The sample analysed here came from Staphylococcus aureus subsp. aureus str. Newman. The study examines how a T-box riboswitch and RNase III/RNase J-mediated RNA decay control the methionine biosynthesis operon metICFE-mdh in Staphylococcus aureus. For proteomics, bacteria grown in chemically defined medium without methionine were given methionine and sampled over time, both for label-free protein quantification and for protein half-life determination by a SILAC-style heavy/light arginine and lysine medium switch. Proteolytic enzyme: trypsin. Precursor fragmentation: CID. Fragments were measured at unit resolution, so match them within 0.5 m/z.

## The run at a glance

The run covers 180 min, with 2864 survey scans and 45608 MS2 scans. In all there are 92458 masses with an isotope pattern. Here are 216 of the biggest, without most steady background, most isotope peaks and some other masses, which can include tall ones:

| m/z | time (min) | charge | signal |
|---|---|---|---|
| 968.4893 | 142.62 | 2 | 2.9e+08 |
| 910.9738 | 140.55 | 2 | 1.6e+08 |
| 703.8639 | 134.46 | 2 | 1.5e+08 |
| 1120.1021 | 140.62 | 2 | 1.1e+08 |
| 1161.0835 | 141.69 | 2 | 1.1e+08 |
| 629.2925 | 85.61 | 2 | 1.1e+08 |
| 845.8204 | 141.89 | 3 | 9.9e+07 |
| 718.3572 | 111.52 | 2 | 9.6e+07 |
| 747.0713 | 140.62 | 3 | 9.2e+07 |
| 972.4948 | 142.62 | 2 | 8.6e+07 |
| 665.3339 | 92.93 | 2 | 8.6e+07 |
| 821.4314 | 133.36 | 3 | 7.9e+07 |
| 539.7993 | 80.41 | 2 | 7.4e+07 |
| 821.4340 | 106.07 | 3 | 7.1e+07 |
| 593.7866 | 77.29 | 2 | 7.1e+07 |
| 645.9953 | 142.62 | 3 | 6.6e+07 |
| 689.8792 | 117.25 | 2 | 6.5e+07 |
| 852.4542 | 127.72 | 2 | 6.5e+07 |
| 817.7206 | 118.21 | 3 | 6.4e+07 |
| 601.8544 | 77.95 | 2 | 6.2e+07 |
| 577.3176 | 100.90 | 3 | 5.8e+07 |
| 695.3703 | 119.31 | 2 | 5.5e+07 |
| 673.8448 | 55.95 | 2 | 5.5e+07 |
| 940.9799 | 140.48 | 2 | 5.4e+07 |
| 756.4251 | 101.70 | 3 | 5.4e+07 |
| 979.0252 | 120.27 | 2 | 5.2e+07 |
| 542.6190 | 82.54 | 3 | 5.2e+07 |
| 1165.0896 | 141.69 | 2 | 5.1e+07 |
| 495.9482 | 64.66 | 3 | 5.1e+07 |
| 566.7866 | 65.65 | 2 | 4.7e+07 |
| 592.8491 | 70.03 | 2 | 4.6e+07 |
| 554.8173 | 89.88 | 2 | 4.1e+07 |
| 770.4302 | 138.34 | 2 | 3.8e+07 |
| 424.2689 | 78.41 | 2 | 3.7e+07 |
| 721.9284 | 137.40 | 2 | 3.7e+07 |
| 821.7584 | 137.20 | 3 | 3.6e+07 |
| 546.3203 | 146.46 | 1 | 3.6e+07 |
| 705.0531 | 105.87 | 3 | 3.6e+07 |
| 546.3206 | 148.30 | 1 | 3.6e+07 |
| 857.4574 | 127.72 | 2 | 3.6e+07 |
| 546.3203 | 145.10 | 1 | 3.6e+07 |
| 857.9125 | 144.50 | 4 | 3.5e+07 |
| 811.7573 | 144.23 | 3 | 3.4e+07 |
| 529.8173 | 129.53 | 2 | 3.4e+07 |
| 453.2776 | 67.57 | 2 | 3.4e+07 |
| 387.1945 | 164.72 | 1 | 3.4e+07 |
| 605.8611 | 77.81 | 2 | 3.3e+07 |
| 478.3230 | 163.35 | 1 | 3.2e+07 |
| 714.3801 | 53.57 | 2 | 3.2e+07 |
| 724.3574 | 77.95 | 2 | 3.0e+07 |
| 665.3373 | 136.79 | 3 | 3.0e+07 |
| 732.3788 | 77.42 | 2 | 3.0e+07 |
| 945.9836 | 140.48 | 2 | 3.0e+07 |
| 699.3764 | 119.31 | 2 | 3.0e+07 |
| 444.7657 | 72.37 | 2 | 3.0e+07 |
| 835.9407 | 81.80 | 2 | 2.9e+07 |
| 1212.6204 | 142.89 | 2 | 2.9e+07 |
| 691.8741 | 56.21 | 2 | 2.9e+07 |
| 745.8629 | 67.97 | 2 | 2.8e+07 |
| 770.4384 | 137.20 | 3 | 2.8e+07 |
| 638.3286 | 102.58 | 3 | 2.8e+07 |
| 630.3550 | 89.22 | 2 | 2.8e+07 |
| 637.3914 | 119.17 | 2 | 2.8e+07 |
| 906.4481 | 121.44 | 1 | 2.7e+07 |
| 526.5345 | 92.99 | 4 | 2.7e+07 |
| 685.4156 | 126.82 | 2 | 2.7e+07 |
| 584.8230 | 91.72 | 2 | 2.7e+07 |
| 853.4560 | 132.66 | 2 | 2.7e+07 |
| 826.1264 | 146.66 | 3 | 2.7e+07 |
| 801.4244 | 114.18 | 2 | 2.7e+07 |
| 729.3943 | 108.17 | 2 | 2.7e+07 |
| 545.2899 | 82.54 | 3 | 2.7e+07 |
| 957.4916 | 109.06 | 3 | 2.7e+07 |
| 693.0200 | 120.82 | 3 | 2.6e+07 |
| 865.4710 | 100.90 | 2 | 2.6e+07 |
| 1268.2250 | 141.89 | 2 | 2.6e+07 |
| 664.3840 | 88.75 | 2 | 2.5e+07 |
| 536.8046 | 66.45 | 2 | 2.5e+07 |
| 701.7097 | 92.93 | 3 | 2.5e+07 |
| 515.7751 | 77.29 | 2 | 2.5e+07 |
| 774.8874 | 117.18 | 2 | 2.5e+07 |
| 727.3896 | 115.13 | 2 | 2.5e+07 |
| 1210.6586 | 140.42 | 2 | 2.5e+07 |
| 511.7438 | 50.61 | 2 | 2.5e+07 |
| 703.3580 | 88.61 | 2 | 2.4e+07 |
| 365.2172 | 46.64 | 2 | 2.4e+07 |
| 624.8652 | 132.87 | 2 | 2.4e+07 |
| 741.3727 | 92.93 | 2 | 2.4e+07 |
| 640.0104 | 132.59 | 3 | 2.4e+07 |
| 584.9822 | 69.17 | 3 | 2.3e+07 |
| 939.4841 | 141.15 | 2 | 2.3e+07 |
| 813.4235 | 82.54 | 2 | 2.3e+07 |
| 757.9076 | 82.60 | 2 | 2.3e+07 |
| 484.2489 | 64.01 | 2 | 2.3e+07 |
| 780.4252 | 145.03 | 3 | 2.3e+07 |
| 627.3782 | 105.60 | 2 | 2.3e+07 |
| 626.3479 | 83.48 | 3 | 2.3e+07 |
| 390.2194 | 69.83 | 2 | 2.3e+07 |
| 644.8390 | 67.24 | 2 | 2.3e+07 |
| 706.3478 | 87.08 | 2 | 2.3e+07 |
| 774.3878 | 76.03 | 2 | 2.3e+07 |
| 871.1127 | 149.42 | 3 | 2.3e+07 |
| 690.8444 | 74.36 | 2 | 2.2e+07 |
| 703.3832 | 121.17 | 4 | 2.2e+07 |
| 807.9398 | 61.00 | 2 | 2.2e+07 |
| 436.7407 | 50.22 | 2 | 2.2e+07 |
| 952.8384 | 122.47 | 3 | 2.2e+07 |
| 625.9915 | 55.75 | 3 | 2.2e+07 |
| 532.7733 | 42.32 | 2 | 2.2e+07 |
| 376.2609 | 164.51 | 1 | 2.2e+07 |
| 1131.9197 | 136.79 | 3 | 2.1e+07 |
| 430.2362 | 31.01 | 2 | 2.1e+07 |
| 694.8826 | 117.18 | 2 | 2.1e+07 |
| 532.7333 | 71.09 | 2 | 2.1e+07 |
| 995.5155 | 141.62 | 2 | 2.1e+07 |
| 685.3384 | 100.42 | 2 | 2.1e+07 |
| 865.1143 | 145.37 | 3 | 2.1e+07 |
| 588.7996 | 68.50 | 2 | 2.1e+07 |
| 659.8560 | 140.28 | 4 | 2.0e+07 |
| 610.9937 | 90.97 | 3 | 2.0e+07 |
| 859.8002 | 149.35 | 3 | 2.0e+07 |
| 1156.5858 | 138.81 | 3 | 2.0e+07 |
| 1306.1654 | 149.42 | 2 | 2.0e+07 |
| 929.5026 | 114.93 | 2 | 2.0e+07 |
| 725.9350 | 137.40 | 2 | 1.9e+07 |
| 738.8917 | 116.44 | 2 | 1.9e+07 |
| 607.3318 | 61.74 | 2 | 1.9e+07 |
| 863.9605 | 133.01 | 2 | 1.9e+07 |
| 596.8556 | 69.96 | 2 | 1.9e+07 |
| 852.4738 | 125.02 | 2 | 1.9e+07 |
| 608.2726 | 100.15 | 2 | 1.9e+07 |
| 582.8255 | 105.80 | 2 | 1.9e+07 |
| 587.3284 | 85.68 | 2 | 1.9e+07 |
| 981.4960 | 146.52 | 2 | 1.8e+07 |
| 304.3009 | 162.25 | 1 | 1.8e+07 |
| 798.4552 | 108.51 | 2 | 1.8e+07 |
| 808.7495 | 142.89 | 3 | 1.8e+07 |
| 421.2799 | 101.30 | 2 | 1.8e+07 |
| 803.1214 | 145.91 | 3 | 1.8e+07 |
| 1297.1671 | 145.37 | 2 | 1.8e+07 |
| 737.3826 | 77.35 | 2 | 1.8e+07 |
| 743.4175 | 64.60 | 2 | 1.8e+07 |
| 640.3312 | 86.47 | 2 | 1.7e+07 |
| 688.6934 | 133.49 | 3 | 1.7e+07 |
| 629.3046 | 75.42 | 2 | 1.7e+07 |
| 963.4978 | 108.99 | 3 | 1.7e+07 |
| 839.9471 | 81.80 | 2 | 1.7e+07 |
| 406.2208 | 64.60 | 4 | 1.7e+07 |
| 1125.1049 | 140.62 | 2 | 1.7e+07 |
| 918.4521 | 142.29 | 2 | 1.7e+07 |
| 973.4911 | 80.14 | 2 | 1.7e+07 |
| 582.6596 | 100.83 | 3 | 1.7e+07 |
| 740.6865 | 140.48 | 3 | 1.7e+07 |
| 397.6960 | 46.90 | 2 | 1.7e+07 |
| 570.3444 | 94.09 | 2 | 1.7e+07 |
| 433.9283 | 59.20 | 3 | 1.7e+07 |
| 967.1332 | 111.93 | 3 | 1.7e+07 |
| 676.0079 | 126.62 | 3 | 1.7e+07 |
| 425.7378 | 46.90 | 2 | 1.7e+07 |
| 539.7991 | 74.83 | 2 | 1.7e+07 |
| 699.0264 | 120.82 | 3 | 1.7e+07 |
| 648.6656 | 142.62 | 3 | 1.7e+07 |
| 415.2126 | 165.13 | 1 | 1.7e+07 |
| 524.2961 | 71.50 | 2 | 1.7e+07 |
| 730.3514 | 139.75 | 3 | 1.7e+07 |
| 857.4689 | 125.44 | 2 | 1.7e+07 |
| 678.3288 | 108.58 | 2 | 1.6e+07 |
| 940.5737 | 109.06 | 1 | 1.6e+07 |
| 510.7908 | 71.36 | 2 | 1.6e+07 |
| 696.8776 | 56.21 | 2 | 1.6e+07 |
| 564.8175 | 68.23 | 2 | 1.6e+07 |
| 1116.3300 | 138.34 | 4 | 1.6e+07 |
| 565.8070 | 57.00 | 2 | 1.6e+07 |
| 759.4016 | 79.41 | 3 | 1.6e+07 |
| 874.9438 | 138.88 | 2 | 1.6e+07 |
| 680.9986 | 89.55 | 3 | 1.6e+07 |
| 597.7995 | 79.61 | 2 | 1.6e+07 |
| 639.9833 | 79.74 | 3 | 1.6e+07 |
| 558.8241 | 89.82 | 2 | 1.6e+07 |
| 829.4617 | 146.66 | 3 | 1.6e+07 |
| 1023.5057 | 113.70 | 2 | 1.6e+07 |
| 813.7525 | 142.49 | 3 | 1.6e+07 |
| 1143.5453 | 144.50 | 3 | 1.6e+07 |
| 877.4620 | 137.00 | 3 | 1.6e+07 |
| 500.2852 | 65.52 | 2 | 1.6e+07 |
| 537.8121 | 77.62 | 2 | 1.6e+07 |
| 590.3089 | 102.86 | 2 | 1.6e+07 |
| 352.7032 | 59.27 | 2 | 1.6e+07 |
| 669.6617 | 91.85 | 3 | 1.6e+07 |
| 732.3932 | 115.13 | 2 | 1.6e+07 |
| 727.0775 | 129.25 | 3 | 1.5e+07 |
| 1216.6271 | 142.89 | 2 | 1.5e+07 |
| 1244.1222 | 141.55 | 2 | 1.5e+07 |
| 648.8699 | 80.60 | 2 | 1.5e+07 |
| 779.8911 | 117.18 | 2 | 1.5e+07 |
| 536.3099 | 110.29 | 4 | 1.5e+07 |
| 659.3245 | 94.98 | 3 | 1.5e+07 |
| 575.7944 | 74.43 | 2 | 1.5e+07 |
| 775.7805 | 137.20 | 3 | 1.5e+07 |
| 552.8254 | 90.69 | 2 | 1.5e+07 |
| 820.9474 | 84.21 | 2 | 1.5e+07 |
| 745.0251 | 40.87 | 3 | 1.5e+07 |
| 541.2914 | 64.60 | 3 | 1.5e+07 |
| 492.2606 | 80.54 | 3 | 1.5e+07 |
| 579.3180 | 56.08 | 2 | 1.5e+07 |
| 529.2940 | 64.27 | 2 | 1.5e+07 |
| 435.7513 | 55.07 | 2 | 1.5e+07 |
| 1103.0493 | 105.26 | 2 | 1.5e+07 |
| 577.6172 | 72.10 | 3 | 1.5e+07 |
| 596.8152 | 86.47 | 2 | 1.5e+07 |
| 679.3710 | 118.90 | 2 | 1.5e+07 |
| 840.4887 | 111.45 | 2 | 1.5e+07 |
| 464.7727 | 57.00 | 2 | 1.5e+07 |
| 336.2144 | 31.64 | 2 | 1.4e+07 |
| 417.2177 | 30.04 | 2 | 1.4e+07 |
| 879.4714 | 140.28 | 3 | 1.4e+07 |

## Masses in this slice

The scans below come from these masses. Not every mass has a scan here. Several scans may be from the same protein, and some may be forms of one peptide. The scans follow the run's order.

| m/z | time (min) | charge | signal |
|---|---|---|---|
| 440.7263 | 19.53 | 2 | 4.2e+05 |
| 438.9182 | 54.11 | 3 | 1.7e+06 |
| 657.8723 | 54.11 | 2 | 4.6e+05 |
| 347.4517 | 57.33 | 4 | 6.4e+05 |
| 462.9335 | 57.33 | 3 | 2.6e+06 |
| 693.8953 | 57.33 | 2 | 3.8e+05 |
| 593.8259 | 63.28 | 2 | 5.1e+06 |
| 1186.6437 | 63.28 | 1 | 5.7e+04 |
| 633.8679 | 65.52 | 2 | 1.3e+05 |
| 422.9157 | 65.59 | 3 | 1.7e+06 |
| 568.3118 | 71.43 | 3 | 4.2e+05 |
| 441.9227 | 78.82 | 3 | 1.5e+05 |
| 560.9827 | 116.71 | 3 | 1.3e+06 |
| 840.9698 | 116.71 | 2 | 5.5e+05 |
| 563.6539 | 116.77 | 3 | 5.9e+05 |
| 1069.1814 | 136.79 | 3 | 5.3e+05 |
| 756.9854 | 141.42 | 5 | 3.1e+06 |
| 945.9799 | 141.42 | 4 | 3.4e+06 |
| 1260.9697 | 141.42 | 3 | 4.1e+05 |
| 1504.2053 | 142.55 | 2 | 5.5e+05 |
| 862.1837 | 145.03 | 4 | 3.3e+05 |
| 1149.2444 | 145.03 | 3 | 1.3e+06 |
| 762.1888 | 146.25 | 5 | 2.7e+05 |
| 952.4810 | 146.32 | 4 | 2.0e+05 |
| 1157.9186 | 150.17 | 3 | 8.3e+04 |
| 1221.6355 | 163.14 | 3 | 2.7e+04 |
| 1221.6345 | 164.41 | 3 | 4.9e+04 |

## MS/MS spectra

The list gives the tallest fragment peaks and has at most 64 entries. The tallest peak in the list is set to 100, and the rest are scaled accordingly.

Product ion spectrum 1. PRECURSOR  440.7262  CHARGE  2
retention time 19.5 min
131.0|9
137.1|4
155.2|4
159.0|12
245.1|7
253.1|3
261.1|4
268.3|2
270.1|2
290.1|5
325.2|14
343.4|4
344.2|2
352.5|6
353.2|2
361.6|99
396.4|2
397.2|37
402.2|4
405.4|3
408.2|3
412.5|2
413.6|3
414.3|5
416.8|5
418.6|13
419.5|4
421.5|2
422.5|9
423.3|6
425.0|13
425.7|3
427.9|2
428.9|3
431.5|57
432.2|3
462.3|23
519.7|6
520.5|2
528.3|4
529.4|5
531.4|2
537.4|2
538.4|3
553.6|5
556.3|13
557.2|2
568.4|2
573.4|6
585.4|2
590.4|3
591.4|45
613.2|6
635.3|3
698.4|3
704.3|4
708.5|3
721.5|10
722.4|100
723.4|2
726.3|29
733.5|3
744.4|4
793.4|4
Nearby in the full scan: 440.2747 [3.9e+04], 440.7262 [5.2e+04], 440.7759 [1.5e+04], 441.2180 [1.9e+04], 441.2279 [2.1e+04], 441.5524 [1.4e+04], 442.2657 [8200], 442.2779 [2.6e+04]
Proposed sequence: SAMEHGLK(+8)
Confidence: 0.99
Protein: Small ribosomal subunit protein uS11 (rpsK, A6QJ67)
Ions assigned: 131.0 a2 | 137.1 y1-H2O | 155.2 y1 | 159.0 b2 | 268.3 y2 | 290.1 b3 | 325.2 y3 | 361.6 y6(2+) | 397.2 y7(2+) | 431.5 precursor-H2O(2+) | 462.3 y4 | 528.3 a5 | 556.3 b5 | 557.2 b5 M+1 | 573.4 y5-H2O | 591.4 y5 | 613.2 b6 | 722.4 y6 | 723.4 y6 M+1 | 726.3 b7 | 793.4 y7

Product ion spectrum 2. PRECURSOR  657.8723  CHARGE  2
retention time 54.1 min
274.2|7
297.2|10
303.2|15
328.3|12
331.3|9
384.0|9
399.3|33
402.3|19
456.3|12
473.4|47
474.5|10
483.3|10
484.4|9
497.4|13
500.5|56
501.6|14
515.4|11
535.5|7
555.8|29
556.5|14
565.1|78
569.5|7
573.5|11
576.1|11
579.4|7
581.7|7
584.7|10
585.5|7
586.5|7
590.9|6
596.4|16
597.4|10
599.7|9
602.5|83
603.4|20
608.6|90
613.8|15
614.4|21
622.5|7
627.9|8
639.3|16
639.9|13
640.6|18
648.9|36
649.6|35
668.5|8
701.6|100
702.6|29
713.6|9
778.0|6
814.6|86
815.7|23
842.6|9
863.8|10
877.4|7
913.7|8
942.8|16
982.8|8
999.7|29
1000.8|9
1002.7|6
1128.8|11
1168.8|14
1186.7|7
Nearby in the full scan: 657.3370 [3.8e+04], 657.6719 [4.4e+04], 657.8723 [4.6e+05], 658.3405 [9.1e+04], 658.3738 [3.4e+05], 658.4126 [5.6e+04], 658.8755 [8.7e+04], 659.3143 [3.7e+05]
Proposed sequence: VSEGQLVEAVRK
Confidence: 0.99
Protein: S-adenosylmethionine synthase (metK, A6QHX0)
Ions assigned: 303.2 y2 | 402.3 y3 | 473.4 y4 | 474.5 y4 M+1 | 483.3 b5-H2O | 500.5 y9(2+) | 565.1 y10(2+) | 586.5 a6 | 596.4 b6-H2O | 602.5 y5 | 603.4 y5 M+1 | 608.6 y11(2+) | 614.4 b6 | 648.9 precursor-H2O(2+) | 701.6 y6 | 702.6 y6 M+1 | 713.6 b7 | 814.6 y7 | 815.7 y7 M+1 | 842.6 b8 | 913.7 b9 | 999.7 y9 | 1000.8 y9 M+1 | 1128.8 y10 | 1168.8 b11

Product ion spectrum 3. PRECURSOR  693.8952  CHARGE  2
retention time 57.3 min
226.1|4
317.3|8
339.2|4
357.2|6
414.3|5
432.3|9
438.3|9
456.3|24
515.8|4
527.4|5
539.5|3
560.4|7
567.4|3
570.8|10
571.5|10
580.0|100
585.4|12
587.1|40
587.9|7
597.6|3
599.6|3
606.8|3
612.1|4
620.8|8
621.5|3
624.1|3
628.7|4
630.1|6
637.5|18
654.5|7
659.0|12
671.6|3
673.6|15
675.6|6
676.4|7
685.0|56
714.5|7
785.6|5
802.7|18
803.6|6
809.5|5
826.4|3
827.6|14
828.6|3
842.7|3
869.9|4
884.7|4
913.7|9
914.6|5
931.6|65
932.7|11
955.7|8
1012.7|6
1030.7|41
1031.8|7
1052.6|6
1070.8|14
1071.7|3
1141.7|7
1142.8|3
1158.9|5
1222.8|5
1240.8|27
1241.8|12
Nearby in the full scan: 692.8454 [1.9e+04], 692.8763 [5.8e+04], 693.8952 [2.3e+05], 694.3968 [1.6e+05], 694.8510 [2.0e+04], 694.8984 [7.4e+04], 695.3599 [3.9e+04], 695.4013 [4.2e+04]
Proposed sequence: LDKVEELKDAVK
Confidence: 0.99
Protein: S-adenosylmethionine synthase (metK, A6QHX0)
Ions assigned: 317.3 y3 | 339.2 b3-H2O | 357.2 b3 | 432.3 y4 | 438.3 b4-H2O | 456.3 b4 | 560.4 y5 | 567.4 b5-H2O | 580.0 y10(2+) | 585.4 b5 | 637.5 y11(2+) | 673.6 y6 | 685.0 precursor-H2O(2+) | 714.5 b6 | 785.6 y7-NH3 | 802.7 y7 | 803.6 y7 M+1 | 809.5 b7-H2O | 827.6 b7 | 828.6 b7 M+1 | 913.7 y8-H2O | 931.6 y8 | 932.7 y8 M+1 | 955.7 b8 | 1012.7 y9-H2O | 1030.7 y9 | 1031.8 y9 M+1 | 1052.6 b9-H2O | 1070.8 b9 | 1071.7 b9 M+1 | 1158.9 y10 | 1222.8 b11-H2O | 1240.8 b11 | 1241.8 b11 M+1

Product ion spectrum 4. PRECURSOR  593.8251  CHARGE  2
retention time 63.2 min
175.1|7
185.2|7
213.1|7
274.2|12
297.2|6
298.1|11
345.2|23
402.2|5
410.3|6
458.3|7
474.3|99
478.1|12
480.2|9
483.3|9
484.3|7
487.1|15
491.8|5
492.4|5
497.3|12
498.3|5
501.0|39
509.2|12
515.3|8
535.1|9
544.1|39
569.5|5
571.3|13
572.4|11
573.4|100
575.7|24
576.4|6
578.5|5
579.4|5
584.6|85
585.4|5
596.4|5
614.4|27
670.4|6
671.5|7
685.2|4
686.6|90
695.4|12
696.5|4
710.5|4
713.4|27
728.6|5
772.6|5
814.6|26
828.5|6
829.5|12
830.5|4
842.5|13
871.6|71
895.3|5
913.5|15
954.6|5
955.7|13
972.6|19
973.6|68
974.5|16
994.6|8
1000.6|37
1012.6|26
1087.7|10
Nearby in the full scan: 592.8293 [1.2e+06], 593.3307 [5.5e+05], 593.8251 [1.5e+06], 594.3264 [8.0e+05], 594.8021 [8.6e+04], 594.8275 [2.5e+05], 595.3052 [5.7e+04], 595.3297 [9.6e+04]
Relative to scan 2, this peptide measures about 128.09 Da lighter. Recurring here: scan 2's b6, b7, b8 and b9. Shifted by that mass: that scan's y2 to 175.1 (y1 here), y3 to 274.2 (y2 here), y5 to 474.3 (y4 here), y6 to 573.4 (y5 here), y7 to 686.6 (y6 here).
Proposed sequence: VSEGQLVEAVR
Confidence: 0.99
Protein: S-adenosylmethionine synthase (metK, A6QHX0)
Ions assigned: 175.1 y1 | 274.2 y2 | 298.1 b3-H2O | 345.2 y3 or a4 | 474.3 y4 | 483.3 b5-H2O | 501.0 y9(2+) | 544.1 y10(2+) | 573.4 y5 | 584.6 precursor-H2O(2+) | 596.4 b6-H2O | 614.4 b6 | 686.6 y6 | 695.4 b7-H2O | 713.4 b7 | 814.6 y7 | 842.5 b8 | 871.6 y8 | 913.5 b9 | 994.6 b10-H2O | 1000.6 y9 | 1012.6 b10 | 1087.7 y10

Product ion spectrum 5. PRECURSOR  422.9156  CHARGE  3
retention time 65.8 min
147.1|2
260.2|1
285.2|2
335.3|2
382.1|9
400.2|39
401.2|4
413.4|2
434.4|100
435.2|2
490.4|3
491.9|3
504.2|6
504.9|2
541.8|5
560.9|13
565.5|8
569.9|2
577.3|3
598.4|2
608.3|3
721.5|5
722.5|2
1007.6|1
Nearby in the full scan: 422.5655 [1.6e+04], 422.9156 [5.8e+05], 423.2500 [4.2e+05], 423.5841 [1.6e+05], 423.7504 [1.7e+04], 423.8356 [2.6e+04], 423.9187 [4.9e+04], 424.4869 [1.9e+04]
Proposed sequence: HFDLRPAGIIK
Confidence: 0.99
Protein: S-adenosylmethionine synthase (metK, A6QHX0)
Ions assigned: 260.2 y2 | 285.2 b2 | 335.3 b5(2+) | 382.1 b3-H2O | 400.2 b3 | 401.2 b3 M+1 | 434.4 y8(2+) | 491.9 y9(2+) | 504.2 b9(2+) | 560.9 b10(2+) | 565.5 y10(2+) | 598.4 y6 | 1007.6 b9

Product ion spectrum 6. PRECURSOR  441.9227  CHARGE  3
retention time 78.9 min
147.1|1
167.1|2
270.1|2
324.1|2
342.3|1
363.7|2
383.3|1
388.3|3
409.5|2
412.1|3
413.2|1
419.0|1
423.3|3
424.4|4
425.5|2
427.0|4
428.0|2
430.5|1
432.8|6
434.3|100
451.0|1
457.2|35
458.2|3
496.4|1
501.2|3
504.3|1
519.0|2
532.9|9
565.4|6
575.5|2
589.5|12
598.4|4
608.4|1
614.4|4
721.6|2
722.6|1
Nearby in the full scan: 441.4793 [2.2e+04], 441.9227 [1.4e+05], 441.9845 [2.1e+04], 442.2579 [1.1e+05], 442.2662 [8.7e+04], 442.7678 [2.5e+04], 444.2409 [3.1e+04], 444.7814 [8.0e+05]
Compared with scan 5, the neutral mass is about 57.02 Da heavier. Shared peaks include that scan's y6, y8(2+) and y10(2+). Shifted by that mass, divided by the ion's charge: scan 5's b3 to 457.2, b9(2+) to 532.9, b10(2+) to 589.5.
Proposed sequence: (cam)-HFDLRPAGIIK
Confidence: 0.85
Next best: H(cam)FDLRPAGIIK, 0.05
Protein: S-adenosylmethionine synthase (metK, A6QHX0)
Ions assigned for the first candidate: 167.1 a1 | 324.1 b2-H2O | 434.3 y8(2+) | 457.2 b3 | 458.2 b3 M+1 | 501.2 y5 | 532.9 b9(2+) | 565.4 y10(2+) | 589.5 b10(2+) | 598.4 y6

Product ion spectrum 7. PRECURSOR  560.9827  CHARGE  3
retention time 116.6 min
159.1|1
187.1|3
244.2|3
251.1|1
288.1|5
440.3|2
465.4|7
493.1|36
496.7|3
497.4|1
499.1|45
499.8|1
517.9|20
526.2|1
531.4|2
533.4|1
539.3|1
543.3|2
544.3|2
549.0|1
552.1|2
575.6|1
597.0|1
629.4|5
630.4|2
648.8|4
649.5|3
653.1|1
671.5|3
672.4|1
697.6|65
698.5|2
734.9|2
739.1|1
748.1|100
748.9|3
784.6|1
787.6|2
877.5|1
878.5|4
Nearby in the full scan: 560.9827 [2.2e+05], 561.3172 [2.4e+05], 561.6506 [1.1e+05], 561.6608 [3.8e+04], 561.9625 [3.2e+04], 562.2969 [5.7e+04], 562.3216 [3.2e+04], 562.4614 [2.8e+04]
Proposed sequence: SVTPFDLHLISINPK
Confidence: 0.99
Protein: Proline--tRNA ligase (proS, A6QGG3)
Ions assigned: 187.1 b2 | 244.2 y2 | 288.1 b3 | 440.3 b8-H2O(2+) | 465.4 y12(3+) | 493.1 y13-H2O(3+) | 496.7 b9-H2O(2+) | 499.1 y13(3+) | 517.9 y9(2+) | 629.4 b6-H2O | 630.4 b6-H2O M+1 | 648.8 y11(2+) | 671.5 y6 | 672.4 y6 M+1 | 697.6 y12(2+) | 748.1 y13(2+)

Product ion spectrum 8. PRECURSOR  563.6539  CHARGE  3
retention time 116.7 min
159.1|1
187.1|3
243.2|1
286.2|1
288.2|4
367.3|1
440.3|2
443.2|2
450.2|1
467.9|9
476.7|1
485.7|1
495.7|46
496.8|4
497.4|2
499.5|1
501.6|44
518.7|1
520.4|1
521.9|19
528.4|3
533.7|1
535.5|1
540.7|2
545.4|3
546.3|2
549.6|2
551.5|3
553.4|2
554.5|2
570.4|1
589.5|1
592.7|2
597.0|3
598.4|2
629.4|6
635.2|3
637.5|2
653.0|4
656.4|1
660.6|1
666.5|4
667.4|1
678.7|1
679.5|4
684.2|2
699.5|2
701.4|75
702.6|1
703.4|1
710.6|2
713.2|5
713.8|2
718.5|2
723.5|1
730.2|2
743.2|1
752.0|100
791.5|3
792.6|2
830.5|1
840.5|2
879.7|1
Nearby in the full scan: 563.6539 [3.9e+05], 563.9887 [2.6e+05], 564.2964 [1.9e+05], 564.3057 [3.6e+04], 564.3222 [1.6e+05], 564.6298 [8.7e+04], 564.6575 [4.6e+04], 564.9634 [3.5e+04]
Against scan 7, the neutral mass is about 8.01 Da heavier. The peaks in common include that scan's b2 and b3. Shifted by that mass, divided by the ion's charge: scan 7's y6 to 679.5, y9(2+) to 521.9, y11(2+) to 653.0, y12(2+) to 701.4, y12(3+) to 467.9.
Proposed sequence: SVTPFDLHLISINPK(+8)
Confidence: 0.90
Protein: Proline--tRNA ligase (proS, A6QGG3)
Ions assigned: 187.1 b2 | 288.2 b3 | 467.9 y12(3+) | 501.6 y13(3+) | 521.9 y9(2+) | 597.0 b11-H2O(2+) | 629.4 b6-H2O | 653.0 y11(2+) | 679.5 y6 | 701.4 y12(2+) | 710.6 b13-H2O(2+) | 752.0 y13(2+)

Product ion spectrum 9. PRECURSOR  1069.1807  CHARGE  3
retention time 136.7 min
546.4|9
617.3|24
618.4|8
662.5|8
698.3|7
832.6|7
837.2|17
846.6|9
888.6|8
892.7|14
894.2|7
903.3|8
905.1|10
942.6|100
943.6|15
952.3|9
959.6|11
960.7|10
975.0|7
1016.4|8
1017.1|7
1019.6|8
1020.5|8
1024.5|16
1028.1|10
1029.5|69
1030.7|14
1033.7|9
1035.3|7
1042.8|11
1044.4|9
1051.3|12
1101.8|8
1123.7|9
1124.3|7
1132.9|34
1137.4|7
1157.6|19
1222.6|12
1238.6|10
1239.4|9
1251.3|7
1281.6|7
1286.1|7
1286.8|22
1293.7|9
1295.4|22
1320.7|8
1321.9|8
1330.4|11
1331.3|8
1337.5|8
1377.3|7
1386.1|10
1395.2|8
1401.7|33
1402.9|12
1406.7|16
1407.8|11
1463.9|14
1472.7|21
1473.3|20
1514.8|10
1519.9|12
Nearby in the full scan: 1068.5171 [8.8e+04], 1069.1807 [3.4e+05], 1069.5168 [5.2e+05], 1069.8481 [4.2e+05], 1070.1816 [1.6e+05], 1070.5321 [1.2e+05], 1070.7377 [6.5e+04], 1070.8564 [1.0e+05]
Proposed sequence: AKYGYDYETMAILTAIDEQSPDIAQGVDK
Confidence: 0.99
Protein: S-adenosylmethionine synthase (metK, A6QHX0)
Ions assigned: 546.4 y5 | 617.3 y6 | 618.4 y6 M+1 | 698.3 b6 | 846.6 b15(2+) | 894.2 b16-H2O(2+) | 903.3 b16(2+) | 942.6 y9 | 943.6 y9 M+1 | 1029.5 y10 | 1030.7 y10 M+1 | 1123.7 b20-H2O(2+) | 1132.9 b20(2+) | 1157.6 y11 | 1222.6 b10 | 1238.6 b22(2+) | 1286.1 b23-H2O(2+) | 1286.8 y12 | 1293.7 b11 | 1295.4 b23(2+) | 1321.9 b24-H2O(2+) | 1401.7 y13 | 1402.9 y13 M+1 | 1406.7 b12 | 1407.8 b12 M+1 | 1463.9 b27-H2O(2+) | 1472.7 b27(2+) | 1514.8 y14 | 1519.9 b13

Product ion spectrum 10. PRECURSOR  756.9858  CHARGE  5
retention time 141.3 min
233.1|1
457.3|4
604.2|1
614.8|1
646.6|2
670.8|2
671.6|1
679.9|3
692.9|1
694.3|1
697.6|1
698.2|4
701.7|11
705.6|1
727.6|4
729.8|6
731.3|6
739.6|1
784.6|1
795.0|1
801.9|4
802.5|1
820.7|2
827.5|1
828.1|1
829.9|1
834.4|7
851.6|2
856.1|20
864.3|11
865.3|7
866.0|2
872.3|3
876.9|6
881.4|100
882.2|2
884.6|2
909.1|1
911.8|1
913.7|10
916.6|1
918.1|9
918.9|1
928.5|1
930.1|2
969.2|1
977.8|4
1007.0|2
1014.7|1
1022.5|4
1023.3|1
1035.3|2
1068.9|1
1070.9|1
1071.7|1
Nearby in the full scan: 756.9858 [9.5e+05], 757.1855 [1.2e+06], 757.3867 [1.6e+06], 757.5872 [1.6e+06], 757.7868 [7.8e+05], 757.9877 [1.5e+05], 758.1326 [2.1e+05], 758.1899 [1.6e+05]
Proposed sequence: LFTSESVTEGHPDKIADQVSDAILDAILKDDPNAR
Confidence: 0.90
Protein: S-adenosylmethionine synthase (metK, A6QHX0)
Ions assigned: 457.3 y4 | 670.8 y12(2+) | 727.6 y13(2+) | 820.7 y15(2+) | 864.3 y16(2+) | 913.7 y17(2+) | 930.1 y26(3+) | 977.8 y18(2+) | 1035.3 y19(2+)

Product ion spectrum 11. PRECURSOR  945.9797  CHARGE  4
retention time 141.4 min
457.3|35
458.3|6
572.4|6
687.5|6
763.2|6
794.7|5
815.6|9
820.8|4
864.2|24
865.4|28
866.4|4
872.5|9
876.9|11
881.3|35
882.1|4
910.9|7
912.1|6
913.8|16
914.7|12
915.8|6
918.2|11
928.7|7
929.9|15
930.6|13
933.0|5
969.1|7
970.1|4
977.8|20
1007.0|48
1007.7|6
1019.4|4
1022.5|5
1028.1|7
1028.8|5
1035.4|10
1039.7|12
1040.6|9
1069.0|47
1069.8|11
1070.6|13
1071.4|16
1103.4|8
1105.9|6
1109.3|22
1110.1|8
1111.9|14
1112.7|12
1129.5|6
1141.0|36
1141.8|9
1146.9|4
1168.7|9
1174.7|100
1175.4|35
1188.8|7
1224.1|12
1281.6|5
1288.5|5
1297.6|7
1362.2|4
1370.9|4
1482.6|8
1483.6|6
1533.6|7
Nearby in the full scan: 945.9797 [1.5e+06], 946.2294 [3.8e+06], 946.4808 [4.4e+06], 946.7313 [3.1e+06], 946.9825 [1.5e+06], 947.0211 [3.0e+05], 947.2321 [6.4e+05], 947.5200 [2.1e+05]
The same neutral mass as scan 10, in a different charge state and at about the same time. Shared peaks include scan 10's y4, y16(2+), y17(2+), y18(2+), y19(2+) and y26(3+).
Proposed sequence: LFTSESVTEGHPDKIADQVSDAILDAILKDDPNAR
Confidence: 0.99
Protein: S-adenosylmethionine synthase (metK, A6QHX0)
Ions assigned: 457.3 y4 | 458.3 y4 M+1 | 572.4 y5 | 687.5 y6 | 763.2 y14(2+) | 815.6 y7 | 864.2 y16(2+) | 865.4 b8 | 866.4 b8 M+1 | 910.9 y25(3+) | 913.8 y17(2+) | 928.7 y8 | 929.9 y26(3+) | 977.8 y18(2+) | 1007.0 y28(3+) | 1028.1 b19(2+) | 1035.4 y19(2+) | 1039.7 y29(3+) | 1069.0 y30(3+) | 1070.6 y20(2+) | 1071.4 b20(2+) | 1109.3 b31(3+) | 1111.9 y31(3+) | 1141.0 y32(3+) | 1174.7 y33(3+) | 1188.8 b11 | 1370.9 b26(2+)

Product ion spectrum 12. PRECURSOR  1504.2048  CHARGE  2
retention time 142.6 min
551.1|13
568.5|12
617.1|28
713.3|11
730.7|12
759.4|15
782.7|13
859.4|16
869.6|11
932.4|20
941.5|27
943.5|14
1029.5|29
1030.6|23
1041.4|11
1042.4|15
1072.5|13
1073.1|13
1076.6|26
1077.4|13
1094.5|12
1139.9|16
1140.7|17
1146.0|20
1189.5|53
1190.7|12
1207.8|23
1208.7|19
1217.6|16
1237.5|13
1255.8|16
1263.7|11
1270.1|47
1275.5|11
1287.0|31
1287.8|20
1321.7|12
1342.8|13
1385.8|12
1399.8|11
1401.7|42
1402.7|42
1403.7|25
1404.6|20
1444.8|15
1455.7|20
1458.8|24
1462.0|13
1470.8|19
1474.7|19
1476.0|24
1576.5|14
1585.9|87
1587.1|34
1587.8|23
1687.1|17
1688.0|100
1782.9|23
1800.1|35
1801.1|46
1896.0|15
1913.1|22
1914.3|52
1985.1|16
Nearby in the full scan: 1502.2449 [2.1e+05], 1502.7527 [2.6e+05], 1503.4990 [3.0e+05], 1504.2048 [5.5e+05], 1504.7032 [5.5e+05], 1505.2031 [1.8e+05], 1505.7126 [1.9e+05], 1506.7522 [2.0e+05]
Proposed sequence: YGYDYETMAILTAIDEQSPDIAQGVDK picked at isotope +1
Confidence: 0.85
Next best: anything else, 0.15
Protein: S-adenosylmethionine synthase (metK, A6QHX0)
Ions assigned: 730.7 y7 | 1029.5 y10 | 1030.6 y10 M+1 | 1076.6 b9-H2O | 1094.5 b9 | 1140.7 y11-NH3 | 1189.5 b10-H2O | 1207.8 b10 | 1208.7 b10 M+1 | 1287.0 y12 | 1401.7 y13 | 1402.7 y13 M+1 | 1474.7 b13-H2O | 1585.9 y15 | 1587.1 y15 M+1 | 1587.8 b14-H2O | 1687.1 y16 | 1782.9 y17-NH3 | 1800.1 y17 | 1801.1 y17 M+1 | 1896.0 y18-NH3 | 1913.1 y18

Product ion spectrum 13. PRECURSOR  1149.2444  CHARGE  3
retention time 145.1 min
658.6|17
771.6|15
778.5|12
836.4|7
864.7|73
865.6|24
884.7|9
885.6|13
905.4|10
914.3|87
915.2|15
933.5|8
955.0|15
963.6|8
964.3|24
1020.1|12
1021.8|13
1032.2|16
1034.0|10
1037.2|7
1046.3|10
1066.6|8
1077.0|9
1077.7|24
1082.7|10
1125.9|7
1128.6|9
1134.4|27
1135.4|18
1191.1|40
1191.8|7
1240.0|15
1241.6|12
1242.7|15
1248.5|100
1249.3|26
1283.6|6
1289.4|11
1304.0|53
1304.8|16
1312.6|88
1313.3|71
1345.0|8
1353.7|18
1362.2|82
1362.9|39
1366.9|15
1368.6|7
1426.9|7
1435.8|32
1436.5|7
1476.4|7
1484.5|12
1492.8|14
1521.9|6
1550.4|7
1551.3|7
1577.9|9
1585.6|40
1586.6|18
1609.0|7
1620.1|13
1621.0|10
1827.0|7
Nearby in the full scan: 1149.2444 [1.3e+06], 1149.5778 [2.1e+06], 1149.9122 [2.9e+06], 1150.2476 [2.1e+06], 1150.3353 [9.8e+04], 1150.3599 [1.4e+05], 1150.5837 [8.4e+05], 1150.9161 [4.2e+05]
Proposed sequence: IYADNFVQDLNNLVVGANEDGYHLINVNVGR
Confidence: 0.99
Protein: Proline--tRNA ligase (proS, A6QGG3)
Ions assigned: 658.6 y6 | 771.6 y7 | 864.7 y16(2+) | 884.7 y8 | 914.3 y17(2+) | 933.5 b8-H2O | 963.6 y18(2+) | 1020.1 y19(2+) | 1021.8 y9 | 1066.6 b9 | 1077.0 y20(2+) | 1134.4 y21(2+) | 1241.6 y11 | 1248.5 y23(2+) | 1312.6 y24(2+) | 1585.6 y29(2+) | 1827.0 y17

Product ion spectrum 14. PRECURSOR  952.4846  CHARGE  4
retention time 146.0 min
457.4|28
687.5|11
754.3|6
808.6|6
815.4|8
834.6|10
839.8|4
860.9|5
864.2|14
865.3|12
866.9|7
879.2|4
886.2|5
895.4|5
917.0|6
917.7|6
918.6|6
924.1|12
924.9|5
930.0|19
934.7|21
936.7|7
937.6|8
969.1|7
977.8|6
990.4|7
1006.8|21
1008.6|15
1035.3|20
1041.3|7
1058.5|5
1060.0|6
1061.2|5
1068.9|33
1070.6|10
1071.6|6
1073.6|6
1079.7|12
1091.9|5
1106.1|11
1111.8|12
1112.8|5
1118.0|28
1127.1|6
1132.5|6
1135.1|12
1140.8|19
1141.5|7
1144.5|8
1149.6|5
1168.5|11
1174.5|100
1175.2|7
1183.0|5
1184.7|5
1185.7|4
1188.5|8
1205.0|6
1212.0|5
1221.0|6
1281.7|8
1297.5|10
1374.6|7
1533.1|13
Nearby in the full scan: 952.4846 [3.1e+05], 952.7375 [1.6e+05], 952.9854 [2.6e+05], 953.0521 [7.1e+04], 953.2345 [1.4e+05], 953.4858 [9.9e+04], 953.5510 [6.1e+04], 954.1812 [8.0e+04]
Proposed sequence: (+26)-LFTSESVTEGHPDKIADQVSDAILDAILKDDPNAR
Confidence: 0.25
Next best: anything else, 0.75
Protein: S-adenosylmethionine synthase (metK, A6QHX0), if the peptide is right
Ions assigned: 457.4 y4 | 687.5 y6 | 815.4 y7 | 834.6 b15(2+) | 864.2 y16(2+) | 930.0 y26(3+) | 977.8 y18(2+) | 1006.8 y28(3+) | 1035.3 y19(2+) | 1068.9 y30(3+) | 1070.6 y20(2+) | 1079.7 b30(3+) | 1111.8 y31(3+) or b31-H2O(3+) | 1118.0 b31(3+) or y21-H2O(2+) | 1127.1 y21(2+) | 1140.8 y32(3+) | 1168.5 b22-H2O(2+) or y33-H2O(3+) | 1174.5 y33(3+) | 1297.5 y24(2+)

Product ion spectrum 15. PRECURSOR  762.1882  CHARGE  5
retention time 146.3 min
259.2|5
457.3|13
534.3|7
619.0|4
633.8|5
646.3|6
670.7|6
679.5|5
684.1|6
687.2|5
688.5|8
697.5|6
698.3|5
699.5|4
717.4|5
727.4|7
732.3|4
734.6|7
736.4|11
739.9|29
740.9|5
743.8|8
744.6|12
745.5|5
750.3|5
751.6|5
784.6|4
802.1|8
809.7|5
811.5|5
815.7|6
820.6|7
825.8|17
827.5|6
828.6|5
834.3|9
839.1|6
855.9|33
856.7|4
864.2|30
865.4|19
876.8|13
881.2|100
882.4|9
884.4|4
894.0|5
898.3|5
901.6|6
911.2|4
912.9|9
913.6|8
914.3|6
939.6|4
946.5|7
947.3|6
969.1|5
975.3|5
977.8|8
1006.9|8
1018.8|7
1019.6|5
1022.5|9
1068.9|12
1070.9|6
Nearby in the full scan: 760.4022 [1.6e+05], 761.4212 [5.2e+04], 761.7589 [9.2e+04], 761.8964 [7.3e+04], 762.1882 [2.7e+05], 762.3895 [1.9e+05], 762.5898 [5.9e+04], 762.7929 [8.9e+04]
Proposed sequence: no confident match

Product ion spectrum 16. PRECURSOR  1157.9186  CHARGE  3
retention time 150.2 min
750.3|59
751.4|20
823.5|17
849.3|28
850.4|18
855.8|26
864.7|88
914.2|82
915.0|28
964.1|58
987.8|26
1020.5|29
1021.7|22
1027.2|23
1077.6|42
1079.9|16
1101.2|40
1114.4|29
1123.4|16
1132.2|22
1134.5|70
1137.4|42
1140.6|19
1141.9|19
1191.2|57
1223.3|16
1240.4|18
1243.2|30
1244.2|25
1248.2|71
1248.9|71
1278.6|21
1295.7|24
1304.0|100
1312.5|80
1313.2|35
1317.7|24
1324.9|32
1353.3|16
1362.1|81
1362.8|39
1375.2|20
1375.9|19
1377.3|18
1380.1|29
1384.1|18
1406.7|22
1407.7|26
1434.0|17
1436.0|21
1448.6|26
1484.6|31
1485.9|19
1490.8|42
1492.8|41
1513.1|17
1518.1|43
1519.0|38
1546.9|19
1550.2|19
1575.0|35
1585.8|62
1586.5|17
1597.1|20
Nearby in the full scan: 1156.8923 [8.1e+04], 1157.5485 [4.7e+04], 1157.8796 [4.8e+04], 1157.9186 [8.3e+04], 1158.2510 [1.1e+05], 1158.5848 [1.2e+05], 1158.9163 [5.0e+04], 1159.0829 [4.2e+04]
Proposed sequence: (+26)-IYADNFVQDLNNLVVGANEDGYHLINVNVGR
Confidence: 0.35
Next best: anything else, 0.65
Protein: Proline--tRNA ligase (proS, A6QGG3), if the peptide is right
Ions assigned: 750.3 b6 | 751.4 b6 M+1 | 849.3 b7 | 850.4 b7 M+1 | 864.7 y16(2+) | 914.2 y17(2+) | 1134.5 y21(2+) | 1248.2 y23(2+) | 1312.5 y24(2+) | 1362.1 y25(2+) | 1407.7 b25(2+) | 1485.9 y13 | 1546.9 b13 | 1550.2 y28(2+)

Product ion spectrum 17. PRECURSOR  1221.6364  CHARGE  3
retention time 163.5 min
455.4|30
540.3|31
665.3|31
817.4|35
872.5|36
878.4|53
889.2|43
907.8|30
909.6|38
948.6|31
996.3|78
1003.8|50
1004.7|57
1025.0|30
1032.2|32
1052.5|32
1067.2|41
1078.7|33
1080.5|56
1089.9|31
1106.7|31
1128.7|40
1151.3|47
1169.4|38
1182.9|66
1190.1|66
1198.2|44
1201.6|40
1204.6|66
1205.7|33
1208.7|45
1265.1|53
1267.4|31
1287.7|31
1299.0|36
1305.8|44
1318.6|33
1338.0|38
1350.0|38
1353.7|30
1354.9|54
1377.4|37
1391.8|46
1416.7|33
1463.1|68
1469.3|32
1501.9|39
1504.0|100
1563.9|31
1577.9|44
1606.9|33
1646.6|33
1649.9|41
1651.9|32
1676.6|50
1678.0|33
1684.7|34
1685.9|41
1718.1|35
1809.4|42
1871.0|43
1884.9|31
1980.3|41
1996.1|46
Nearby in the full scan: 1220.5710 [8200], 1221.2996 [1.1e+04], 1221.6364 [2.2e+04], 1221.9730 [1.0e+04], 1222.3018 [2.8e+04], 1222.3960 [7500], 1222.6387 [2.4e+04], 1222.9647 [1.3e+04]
Proposed sequence: NIVAAGLADQC(cam)EVQLAYAIGVAEPVSIAIDTFGTGK picked at isotope +1
Confidence: 0.55
Next best: anything else, 0.45
Protein: S-adenosylmethionine synthase (metK, A6QHX0), if the peptide is right
Ions assigned: 455.4 y9(2+) | 909.6 y9 | 1208.7 y12 | 1305.8 y13 | 1377.4 b27(2+) | 1469.3 b29(2+) | 1718.1 y34(2+)

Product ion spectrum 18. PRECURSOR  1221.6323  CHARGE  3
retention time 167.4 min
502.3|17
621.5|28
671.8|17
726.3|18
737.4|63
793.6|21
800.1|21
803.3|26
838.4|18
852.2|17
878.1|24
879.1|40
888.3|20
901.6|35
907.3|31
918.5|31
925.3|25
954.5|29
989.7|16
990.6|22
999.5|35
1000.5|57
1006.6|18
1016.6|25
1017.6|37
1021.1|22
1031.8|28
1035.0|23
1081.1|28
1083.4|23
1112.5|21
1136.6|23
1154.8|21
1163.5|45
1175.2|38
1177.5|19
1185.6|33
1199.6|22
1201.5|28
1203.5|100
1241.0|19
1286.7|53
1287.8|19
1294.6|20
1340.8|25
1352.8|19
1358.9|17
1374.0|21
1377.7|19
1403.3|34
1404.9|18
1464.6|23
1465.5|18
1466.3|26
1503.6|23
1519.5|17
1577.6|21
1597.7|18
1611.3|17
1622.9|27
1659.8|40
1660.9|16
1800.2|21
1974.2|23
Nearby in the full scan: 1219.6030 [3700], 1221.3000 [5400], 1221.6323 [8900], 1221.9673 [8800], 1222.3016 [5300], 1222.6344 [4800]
Proposed sequence: unidentified

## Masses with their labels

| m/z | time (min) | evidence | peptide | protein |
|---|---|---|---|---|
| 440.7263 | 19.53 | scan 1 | SAMEHGLK(+8) | rpsK |
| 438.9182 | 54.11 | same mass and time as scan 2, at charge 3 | VSEGQLVEAVRK | metK |
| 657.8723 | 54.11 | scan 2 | VSEGQLVEAVRK | metK |
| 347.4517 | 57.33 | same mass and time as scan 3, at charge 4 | LDKVEELKDAVK | metK |
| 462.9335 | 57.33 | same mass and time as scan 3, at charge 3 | LDKVEELKDAVK | metK |
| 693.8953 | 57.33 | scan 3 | LDKVEELKDAVK | metK |
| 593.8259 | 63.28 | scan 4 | VSEGQLVEAVR | metK |
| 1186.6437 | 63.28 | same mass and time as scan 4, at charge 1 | VSEGQLVEAVR | metK |
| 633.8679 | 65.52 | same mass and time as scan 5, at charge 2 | HFDLRPAGIIK | metK |
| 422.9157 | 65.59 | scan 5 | HFDLRPAGIIK | metK |
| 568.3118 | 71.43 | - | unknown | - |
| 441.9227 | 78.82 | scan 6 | (cam)-HFDLRPAGIIK (site uncertain) | metK |
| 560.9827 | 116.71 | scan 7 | SVTPFDLHLISINPK | proS |
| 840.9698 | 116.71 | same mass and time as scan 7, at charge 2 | SVTPFDLHLISINPK | proS |
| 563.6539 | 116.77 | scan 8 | SVTPFDLHLISINPK(+8) | proS |
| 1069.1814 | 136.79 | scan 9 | AKYGYDYETMAILTAIDEQSPDIAQGVDK | metK |
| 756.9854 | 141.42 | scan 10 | LFTSESVTEGHPDKIADQVSDAILDAILKDDPNAR | metK |
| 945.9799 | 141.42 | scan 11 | LFTSESVTEGHPDKIADQVSDAILDAILKDDPNAR | metK |
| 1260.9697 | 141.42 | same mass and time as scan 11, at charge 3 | LFTSESVTEGHPDKIADQVSDAILDAILKDDPNAR | metK |
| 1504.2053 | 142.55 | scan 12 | YGYDYETMAILTAIDEQSPDIAQGVDK picked at isotope +1 | metK |
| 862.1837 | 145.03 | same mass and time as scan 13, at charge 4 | IYADNFVQDLNNLVVGANEDGYHLINVNVGR | proS |
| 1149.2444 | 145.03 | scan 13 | IYADNFVQDLNNLVVGANEDGYHLINVNVGR | proS |
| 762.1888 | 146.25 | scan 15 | unknown | - |
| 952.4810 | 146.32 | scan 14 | (+26)-LFTSESVTEGHPDKIADQVSDAILDAILKDDPNAR (only a guess) | metK, if the peptide is right |
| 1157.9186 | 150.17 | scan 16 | (+26)-IYADNFVQDLNNLVVGANEDGYHLINVNVGR (only a guess) | proS, if the peptide is right |
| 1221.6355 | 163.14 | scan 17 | NIVAAGLADQC(cam)EVQLAYAIGVAEPVSIAIDTFGTGK picked at isotope +1 (uncertain) | metK, if the peptide is right |
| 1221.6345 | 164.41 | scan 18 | unknown | - |

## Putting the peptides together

- Scans 2, 3, 4, 5, 6, 9, 10, 11 and 12: 7 peptides of S-adenosylmethionine synthase (metK, A6QHX0). These scans cover residues 7-41, 83-111, 334-356 and 386-397 of its 397 residues. Scans 14 and 17 may belong here too.
- Scans 7, 8 and 13: 2 peptides of Proline--tRNA ligase (proS, A6QGG3). These scans cover residues 343-373 and 466-480 of its 567 residues. Scan 16 may belong here too.